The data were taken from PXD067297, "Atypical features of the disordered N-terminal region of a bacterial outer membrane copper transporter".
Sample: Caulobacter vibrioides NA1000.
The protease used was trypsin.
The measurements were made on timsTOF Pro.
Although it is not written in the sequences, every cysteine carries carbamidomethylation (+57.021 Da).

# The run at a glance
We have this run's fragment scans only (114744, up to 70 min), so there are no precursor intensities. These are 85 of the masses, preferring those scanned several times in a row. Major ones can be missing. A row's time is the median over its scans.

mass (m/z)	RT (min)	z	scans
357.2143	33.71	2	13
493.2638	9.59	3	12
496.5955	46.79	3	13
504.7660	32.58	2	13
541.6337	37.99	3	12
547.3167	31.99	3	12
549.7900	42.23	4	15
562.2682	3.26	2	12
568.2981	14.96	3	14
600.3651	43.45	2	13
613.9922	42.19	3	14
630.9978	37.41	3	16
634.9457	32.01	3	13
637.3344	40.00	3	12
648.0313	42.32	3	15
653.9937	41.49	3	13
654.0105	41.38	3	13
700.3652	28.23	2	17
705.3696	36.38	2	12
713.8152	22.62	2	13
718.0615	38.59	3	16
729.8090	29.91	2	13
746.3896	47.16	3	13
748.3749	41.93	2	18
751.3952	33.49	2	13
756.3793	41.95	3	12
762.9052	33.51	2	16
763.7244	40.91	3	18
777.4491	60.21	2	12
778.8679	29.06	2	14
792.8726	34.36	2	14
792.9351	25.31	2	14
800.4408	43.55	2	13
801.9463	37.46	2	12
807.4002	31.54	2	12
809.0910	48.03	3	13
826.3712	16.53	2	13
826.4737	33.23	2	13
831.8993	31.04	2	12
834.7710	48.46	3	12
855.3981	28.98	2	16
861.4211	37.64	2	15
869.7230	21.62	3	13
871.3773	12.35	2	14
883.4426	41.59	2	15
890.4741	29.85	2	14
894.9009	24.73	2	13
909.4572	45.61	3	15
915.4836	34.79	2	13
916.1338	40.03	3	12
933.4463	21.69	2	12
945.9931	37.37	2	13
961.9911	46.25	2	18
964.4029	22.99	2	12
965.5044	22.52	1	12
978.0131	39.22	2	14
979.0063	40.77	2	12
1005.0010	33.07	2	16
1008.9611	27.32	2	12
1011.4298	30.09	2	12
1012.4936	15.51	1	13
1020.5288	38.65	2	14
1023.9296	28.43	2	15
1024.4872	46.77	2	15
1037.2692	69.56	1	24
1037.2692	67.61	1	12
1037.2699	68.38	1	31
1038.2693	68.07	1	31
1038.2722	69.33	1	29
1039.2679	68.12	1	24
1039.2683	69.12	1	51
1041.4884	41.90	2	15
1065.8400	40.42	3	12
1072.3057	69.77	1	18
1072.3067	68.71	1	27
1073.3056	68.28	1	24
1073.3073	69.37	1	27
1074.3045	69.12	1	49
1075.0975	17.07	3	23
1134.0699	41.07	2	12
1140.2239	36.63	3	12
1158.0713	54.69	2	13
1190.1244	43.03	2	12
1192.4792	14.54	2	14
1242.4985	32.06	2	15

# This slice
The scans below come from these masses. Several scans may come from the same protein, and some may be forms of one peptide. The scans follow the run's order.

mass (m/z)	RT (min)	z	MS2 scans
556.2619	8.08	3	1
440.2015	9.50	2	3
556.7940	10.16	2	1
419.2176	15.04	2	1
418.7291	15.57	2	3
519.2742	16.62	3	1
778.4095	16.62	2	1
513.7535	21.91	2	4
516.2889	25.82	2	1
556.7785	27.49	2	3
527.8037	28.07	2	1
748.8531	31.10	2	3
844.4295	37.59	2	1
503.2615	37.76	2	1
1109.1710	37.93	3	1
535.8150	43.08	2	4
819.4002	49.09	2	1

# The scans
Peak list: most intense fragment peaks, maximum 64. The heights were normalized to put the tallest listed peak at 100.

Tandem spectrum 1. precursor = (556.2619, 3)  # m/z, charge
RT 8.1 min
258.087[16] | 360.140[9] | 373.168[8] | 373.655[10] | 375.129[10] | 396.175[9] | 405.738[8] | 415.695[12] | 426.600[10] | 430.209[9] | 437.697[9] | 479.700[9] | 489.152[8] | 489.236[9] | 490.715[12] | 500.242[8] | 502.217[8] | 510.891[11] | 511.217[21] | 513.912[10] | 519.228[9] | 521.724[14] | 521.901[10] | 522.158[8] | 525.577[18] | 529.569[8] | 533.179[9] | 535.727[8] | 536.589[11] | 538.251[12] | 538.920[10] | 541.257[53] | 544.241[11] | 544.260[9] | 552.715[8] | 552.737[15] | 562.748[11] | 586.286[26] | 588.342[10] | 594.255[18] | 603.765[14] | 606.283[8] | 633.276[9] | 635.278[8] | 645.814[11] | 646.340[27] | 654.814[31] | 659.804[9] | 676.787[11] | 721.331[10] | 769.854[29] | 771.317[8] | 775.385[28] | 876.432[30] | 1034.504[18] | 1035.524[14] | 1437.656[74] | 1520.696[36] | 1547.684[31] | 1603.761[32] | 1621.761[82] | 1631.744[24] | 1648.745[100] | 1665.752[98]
Top hit: none found

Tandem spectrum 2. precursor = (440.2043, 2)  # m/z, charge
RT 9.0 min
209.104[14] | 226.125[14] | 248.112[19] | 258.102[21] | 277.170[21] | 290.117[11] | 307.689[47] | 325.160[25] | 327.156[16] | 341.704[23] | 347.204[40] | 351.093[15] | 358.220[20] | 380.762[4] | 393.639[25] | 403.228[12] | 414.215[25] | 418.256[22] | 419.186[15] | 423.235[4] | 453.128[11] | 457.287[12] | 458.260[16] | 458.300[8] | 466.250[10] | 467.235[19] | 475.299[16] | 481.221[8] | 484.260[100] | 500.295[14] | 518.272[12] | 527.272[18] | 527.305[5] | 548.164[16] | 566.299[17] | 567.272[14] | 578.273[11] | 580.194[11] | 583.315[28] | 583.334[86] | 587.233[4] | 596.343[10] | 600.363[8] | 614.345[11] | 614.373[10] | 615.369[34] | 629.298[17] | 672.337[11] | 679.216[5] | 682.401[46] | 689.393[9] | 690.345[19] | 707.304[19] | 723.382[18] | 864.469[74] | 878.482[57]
Top hit: none found

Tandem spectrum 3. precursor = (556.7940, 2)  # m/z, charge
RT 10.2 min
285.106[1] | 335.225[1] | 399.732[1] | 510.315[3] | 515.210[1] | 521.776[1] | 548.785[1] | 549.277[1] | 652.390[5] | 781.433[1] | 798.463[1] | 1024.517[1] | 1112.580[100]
Top hit: AGGEEAAVRPR
P(correct): 60%
Also possible: something unlisted (40%)
Source protein: LysR-family transcriptional regulator (CCNA_01541, A0A0H3C8B0), if the peptide is right
Interpreted peaks: y7 2+ (399.732); y4-NH3 (510.315); b6 (515.210); y6-NH3 (652.390); y7-NH3 (781.433); y7 (798.463); y10-NH3 (1024.517); parent (1112.580)

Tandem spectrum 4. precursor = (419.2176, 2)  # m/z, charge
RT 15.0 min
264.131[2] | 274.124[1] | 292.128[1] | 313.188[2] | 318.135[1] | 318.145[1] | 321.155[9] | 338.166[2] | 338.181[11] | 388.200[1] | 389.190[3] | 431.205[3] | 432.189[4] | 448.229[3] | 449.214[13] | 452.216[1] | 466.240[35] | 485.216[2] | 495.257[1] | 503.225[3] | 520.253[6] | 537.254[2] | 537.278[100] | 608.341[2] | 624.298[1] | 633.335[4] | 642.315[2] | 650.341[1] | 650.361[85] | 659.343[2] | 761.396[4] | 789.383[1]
Top hit: GELAQYR selected as M+1
P(correct): 90%
Also possible: none found
Source protein: ATP synthase subunit alpha (atpA, B8H5I2)
Interpreted peaks: internal QY (292.128); internal LAQ (313.188); y2-NH3 (321.155); y2 (338.181); y3-H2O (448.229); y3-NH3 (449.214); y3 (466.240); y4-NH3 (520.253); y4 (537.278); y5-NH3 (633.335); y5 (650.361); y6-H2O (761.396)

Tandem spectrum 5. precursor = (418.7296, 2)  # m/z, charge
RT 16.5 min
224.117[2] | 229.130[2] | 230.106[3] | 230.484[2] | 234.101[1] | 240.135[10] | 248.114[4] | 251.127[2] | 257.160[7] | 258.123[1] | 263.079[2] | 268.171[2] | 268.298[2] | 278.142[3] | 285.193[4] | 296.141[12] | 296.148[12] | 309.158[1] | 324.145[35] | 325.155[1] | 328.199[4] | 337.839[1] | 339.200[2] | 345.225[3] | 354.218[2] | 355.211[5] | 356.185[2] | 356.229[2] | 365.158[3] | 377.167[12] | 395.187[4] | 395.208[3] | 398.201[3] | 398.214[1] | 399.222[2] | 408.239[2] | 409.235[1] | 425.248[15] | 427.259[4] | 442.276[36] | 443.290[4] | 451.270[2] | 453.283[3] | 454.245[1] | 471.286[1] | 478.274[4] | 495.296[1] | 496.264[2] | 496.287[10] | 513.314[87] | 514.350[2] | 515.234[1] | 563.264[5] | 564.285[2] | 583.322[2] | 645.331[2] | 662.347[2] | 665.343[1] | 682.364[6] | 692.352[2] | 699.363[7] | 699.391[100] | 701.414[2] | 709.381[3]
Top hit: HWAPAVR
P(correct): 99%
Also possible: none found
Source protein: Fructose-1,6-bisphosphatase class 1 (fbp, Q9A8G9)
Interpreted peaks: internal APA (240.135); y5 2+ (257.160); internal WA (258.123); a2 (296.148); b2 (324.145); y3-NH3 (328.199); internal APAV (339.200); y3 (345.225); b3-H2O (377.167); b3 (395.187); y4-NH3 (425.248); y4 (442.276); y5-NH3 (496.287); y5 (513.314); b5 (563.264); b6 (662.347); y6-NH3 (682.364); y6 (699.391)

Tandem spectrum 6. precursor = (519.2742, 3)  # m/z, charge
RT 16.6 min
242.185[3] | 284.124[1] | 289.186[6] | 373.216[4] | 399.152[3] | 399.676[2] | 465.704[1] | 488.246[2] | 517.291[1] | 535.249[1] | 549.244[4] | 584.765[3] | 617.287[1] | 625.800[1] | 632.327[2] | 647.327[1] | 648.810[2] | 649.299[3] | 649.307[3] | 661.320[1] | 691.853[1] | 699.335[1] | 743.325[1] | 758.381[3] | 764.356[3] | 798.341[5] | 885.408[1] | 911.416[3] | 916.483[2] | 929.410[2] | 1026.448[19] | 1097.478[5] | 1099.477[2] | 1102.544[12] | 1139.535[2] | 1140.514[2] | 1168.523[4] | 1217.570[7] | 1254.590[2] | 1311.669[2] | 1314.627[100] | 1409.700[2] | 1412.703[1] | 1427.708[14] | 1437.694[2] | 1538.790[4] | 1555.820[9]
Top hit: KLPDADRQDLDAAK
P(correct): 99%
Also possible: none found
Source protein: Spx/MgsR-related protein (CCNA_01714, A0A0H3CA40)
Interpreted peaks: b2 (242.185); internal PDA (284.124); y3 (289.186); internal PDAD (399.152); y5 (517.291); b11-NH3 2+ (625.800); y6 (632.327); y12-H2O 2+ (648.810); y12-NH3 2+ (649.307); b12-NH3 2+ (661.320); y8 (916.483); y10 (1102.544); y11 (1217.570); y12 (1314.627); b13 (1409.700); y13 (1427.708)

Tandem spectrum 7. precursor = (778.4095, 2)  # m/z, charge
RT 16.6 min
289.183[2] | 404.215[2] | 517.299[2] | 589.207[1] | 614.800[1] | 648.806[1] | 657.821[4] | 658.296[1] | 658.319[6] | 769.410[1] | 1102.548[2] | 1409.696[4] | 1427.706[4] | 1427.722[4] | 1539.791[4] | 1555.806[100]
The same neutral mass as scan 6, in a different charge state and at about the same time. Shared peaks include scan 6's b13, y3, y5, y10 and y13.
Top hit: KLPDADRQDLDAAK
P(correct): 99%
Also possible: none found
Source protein: Spx/MgsR-related protein (CCNA_01714, A0A0H3CA40)
Interpreted peaks: y3 (289.183); y4 (404.215); y5 (517.299); y12-H2O 2+ (648.806); y12 2+ (657.821); y12 2+ iso1 (658.319); parent-H2O 2+ (769.410); y10 (1102.548); b13 (1409.696); y13 (1427.706); parent (1555.806)

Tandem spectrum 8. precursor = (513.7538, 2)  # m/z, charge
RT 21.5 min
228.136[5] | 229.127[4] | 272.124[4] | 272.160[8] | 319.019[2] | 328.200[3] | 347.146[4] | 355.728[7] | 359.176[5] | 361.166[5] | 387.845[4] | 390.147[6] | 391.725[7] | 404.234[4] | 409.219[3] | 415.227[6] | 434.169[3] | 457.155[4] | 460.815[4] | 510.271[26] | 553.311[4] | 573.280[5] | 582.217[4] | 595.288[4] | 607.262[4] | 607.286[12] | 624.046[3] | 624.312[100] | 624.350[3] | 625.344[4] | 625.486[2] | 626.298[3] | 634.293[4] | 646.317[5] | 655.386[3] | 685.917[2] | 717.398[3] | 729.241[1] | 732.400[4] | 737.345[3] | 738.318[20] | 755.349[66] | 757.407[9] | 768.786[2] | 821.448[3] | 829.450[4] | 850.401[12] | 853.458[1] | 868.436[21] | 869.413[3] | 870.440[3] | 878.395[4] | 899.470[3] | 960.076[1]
Top hit: SALMNTYAR
P(correct): 99%
Also possible: none found
Source protein: Acetylornithine aminotransferase 1 (argD1, Q9AAL3)
Interpreted peaks: y2-NH3 (229.127); b3 (272.160); internal LMN (359.176); y3 (409.219); y4 (510.271); y5-NH3 (607.286); y5 (624.312); y6-H2O (737.345); y6-NH3 (738.318); y6 (755.349); y7 (868.436)

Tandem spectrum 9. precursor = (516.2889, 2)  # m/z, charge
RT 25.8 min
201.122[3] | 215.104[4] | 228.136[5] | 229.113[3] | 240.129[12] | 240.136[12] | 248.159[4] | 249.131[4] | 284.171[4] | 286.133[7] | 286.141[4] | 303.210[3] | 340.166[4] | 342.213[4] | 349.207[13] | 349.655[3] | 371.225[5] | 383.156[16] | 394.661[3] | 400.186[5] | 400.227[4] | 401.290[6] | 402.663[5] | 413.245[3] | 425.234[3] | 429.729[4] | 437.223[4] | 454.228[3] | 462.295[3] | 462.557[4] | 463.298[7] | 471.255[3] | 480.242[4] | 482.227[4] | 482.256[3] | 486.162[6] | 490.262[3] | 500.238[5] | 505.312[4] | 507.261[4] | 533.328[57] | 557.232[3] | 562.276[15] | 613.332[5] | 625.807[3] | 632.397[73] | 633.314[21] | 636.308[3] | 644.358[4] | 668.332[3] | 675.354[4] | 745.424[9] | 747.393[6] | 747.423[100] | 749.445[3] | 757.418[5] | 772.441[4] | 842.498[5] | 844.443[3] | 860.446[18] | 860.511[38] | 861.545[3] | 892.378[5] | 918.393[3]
Top hit: GNIDVAITTK
P(correct): 99%
Also possible: none found
Source protein: Organic hydroperoxide resistance protein (CCNA_00963, A0A0H3C6V9)
Interpreted peaks: internal DV (215.104); internal NI (228.136); y2 (248.159); internal DVA (286.141); y3 (349.207); b4-NH3 (383.156); b4 (400.186); y4 (462.295); b5-NH3 (482.227); y5 (533.328); y6 (632.397); y7 (747.423); y8-H2O (842.498); y8 (860.511)

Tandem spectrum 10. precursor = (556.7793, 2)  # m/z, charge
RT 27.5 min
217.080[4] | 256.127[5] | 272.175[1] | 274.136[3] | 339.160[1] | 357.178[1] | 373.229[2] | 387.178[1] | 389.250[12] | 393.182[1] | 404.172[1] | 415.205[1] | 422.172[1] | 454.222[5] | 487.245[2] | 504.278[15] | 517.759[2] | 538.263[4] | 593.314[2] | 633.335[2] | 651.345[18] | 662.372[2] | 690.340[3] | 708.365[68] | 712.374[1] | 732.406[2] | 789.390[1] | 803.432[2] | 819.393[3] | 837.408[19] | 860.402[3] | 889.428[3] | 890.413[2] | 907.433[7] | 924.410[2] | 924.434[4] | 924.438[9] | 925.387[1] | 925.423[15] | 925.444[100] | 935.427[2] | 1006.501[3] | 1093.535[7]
Top hit: no reliable match
Part of the spectrum fits: SVSEGFDTLR (2+), giving y3 (389.250); y4 (504.278); y5 (651.345); y6 (708.365); y7 (837.408); y8 (924.438)

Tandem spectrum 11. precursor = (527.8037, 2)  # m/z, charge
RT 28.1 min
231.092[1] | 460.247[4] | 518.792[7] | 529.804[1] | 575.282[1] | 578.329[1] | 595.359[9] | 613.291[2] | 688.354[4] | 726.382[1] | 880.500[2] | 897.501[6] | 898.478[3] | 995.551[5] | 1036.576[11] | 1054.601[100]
Top hit: RPILDLGDR
P(correct): 99%
Also possible: none found
Source protein: Spx/MgsR-related protein (CCNA_01714, A0A0H3CA40)
Interpreted peaks: y4 (460.247); parent-H2O 2+ (518.792); y5 (575.282); b5-NH3 (578.329); b5 (595.359); y6 (688.354); b8 (880.500); parent (1054.601)

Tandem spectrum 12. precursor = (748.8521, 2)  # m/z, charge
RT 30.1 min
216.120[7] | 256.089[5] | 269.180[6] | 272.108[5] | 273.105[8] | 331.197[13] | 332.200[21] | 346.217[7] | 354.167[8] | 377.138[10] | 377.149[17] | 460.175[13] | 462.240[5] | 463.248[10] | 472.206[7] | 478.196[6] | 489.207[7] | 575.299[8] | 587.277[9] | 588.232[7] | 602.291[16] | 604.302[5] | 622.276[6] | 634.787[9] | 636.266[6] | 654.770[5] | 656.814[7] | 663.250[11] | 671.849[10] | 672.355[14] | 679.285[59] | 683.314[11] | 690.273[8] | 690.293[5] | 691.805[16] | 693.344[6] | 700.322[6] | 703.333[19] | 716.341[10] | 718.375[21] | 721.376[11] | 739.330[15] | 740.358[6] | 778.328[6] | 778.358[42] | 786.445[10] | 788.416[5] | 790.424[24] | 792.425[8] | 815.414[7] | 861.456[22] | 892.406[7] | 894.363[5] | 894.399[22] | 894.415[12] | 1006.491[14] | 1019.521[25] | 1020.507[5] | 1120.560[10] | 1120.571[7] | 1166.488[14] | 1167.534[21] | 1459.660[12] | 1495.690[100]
Top hit: NDFTSAAAGVQYPR
P(correct): 90%
Also possible: none found
Source protein: Uncharacterized protein (CCNA_03863, A0A0H3CE94)
Interpreted peaks: b3 (377.149); b4-H2O (460.175); b4 (478.196); b6 (636.266); y13-NH3 2+ (683.314); b7-NH3 (690.273); parent-NH3 2+ (740.358); b8 (778.328); y7 (790.424); y8 (861.456); y10 (1019.521); y11 (1120.571)
Likely interfering peptide: LGGTCLNVGCMPSK (2+), giving y3 (331.197); y4 (462.240); b7 (716.341); y7 (778.358); b8 (815.414); y8 (892.406)

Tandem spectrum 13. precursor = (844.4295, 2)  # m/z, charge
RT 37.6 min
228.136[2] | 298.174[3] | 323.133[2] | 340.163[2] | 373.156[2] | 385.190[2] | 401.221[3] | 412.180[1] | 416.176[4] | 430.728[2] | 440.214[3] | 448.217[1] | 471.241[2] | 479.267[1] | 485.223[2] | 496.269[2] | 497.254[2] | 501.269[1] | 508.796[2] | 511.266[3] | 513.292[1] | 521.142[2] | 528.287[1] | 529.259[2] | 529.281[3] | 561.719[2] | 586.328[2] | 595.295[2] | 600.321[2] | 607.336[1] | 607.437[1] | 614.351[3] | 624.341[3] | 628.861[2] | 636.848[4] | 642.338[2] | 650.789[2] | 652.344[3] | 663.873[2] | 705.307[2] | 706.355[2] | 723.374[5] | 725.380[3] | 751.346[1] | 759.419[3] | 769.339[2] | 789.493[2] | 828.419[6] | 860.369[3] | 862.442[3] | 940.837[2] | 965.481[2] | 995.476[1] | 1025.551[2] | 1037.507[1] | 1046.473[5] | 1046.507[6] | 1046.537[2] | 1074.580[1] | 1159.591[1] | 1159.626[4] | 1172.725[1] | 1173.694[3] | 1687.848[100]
Top hit: TQADILWHASNLYR
P(correct): 90%
Also possible: none found
Source protein: Acetylornithine aminotransferase 1 (argD1, Q9AAL3)
Interpreted peaks: b4 (416.176); y7 2+ (430.728); b5 (529.259); a6 (614.351); b6-H2O (624.341); y10 2+ (636.848); b6 (642.338); y5 (652.344); y6-NH3 (706.355); y6 (723.374); b7 (828.419); b8 (965.481); y8 (1046.507); y9 (1159.591); parent (1687.848)

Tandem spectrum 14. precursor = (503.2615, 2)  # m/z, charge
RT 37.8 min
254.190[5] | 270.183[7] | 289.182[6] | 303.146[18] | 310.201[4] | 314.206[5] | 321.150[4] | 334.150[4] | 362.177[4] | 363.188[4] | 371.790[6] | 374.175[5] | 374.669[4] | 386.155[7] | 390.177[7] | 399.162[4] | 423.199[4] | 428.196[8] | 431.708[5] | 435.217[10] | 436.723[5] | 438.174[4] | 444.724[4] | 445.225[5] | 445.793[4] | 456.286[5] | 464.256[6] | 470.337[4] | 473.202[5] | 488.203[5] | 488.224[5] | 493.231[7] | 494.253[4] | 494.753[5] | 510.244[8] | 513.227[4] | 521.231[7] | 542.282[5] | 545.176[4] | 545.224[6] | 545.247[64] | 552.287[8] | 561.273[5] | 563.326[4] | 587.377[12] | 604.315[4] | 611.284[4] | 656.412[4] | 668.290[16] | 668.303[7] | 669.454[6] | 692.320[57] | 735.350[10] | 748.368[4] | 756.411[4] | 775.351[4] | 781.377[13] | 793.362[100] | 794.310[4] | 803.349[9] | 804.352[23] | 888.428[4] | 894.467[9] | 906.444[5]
Top hit: VLTFGNAFH
P(correct): 99%
Also possible: none found
Source protein: Acetylornithine aminotransferase 1 (argD1, Q9AAL3)
Interpreted peaks: y2 (303.146); b3 (314.206); y3 (374.175); internal FGNA (390.177); y8-H2O 2+ (444.724); y4 (488.224); parent-H2O 2+ (494.253); parent-NH3 2+ (494.753); y5 (545.247); y6 (692.320); y7-H2O (775.351); y7 (793.362); y8-H2O (888.428); y8 (906.444)

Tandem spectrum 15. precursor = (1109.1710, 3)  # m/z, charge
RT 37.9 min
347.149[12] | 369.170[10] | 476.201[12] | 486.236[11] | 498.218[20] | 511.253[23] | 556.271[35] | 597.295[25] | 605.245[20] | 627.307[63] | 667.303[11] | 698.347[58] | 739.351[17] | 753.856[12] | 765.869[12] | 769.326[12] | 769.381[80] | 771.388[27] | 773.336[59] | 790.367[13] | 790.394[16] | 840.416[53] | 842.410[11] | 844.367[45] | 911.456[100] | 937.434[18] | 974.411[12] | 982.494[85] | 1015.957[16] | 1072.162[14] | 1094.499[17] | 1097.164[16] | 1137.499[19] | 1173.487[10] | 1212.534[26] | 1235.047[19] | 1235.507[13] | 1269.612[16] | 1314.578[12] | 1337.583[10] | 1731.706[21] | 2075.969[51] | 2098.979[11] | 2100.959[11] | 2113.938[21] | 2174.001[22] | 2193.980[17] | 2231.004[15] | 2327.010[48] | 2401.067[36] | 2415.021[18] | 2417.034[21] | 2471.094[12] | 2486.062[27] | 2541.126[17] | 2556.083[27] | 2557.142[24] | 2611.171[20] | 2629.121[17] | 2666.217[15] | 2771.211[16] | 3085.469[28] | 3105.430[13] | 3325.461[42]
Top hit: unknown

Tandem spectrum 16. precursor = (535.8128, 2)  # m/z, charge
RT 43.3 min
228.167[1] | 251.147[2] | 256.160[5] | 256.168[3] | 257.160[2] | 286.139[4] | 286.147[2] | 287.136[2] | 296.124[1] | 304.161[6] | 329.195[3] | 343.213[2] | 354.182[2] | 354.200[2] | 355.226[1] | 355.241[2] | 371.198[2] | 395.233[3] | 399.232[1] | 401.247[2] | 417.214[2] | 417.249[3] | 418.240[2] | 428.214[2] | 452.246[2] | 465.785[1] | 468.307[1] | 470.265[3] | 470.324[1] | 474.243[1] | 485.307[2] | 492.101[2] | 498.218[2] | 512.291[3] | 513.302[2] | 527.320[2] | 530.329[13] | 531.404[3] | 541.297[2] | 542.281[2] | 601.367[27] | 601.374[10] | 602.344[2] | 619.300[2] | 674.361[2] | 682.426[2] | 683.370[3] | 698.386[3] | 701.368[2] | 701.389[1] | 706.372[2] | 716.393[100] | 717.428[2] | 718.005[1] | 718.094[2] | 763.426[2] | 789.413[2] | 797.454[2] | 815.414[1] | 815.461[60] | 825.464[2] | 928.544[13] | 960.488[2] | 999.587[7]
Top hit: AALVDALLER
P(correct): 99%
Also possible: none found
Source protein: Acetylornithine aminotransferase 1 (argD1, Q9AAL3)
Interpreted peaks: a3 (228.167); b3 (256.168); internal VDA (286.139); y2-H2O (286.147); y2-NH3 (287.136); y2 (304.161); y3-H2O (399.232); y3 (417.249); b5-H2O (452.246); b5 (470.265); y4-NH3 (513.302); y4 (530.329); b6 (541.297); y5 (601.367); y6-H2O (698.386); y6 (716.393); y7-H2O (797.454); y7 (815.461); y8 (928.544); y9 (999.587)

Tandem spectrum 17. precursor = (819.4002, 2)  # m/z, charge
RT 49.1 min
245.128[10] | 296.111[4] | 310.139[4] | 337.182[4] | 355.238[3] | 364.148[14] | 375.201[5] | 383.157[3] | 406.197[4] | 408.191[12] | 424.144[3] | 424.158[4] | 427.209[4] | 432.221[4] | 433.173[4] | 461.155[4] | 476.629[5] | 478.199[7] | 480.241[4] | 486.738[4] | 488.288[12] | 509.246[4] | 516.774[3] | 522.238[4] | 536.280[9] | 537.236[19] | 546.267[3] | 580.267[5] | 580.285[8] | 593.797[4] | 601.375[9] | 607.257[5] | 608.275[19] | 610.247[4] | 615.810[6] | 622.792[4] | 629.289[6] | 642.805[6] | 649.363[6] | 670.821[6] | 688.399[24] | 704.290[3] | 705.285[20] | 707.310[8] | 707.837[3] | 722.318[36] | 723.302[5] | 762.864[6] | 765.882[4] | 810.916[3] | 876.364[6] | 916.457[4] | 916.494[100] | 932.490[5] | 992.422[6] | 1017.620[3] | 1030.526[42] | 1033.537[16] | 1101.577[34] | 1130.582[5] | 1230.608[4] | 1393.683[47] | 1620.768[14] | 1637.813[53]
Top hit: LMYEANPMSLLAER
P(correct): 99%
Also possible: none found
Source protein: Fructose-1,6-bisphosphatase class 1 (fbp, Q9A8G9)
Interpreted peaks: b2 (245.128); internal YEA (364.148); y3 (375.201); b3 (408.191); y4 (488.288); a4 (509.246); b4 (537.236); y5 (601.375); b5 (608.275); y11 2+ (615.810); y6 (688.399); b6-NH3 (705.285); b6 (722.318); y13 2+ (762.864); y8 (916.494); y9 (1030.526); y10 (1101.577); y11 (1230.608); y12 (1393.683); parent (1637.813)

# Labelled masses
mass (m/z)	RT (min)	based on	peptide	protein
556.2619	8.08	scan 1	unassigned	-
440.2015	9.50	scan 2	unassigned	-
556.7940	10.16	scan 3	AGGEEAAVRPR (uncertain)	LysR-family transcriptional regulator (A0A0H3C8B0), if the peptide is right
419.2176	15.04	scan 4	GELAQYR selected as M+1	atpA
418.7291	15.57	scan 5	HWAPAVR	fbp
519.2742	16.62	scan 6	KLPDADRQDLDAAK	Spx/MgsR-related protein (A0A0H3CA40)
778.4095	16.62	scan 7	KLPDADRQDLDAAK	Spx/MgsR-related protein (A0A0H3CA40)
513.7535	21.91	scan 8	SALMNTYAR	argD1
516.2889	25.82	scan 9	GNIDVAITTK	Organic hydroperoxide resistance protein (A0A0H3C6V9)
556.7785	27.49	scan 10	unassigned	-
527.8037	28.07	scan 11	RPILDLGDR	Spx/MgsR-related protein (A0A0H3CA40)
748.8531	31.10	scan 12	NDFTSAAAGVQYPR	Uncharacterized protein (A0A0H3CE94)
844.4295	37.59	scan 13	TQADILWHASNLYR	argD1
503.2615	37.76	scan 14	VLTFGNAFH	argD1
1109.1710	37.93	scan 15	unassigned	-
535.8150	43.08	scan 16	AALVDALLER	argD1
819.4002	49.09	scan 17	LMYEANPMSLLAER	fbp

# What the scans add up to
- Scans 5 and 17: 2 peptides of Fructose-1,6-bisphosphatase class 1 (fbp, Q9A8G9). These scans cover residues 216-222 and 279-292 of its 336 residues.
- Scans 6, 7 and 11: 2 peptides of Spx/MgsR-related protein (CCNA_01714, A0A0H3CA40). These scans cover residues 65-78 and 92-100 of its 115 residues.
- Scans 8, 13, 14 and 16: 4 peptides of Acetylornithine aminotransferase 1 (argD1, Q9AAL3). These scans cover residues 2-10, 56-69, 121-129 and 302-311 of its 392 residues.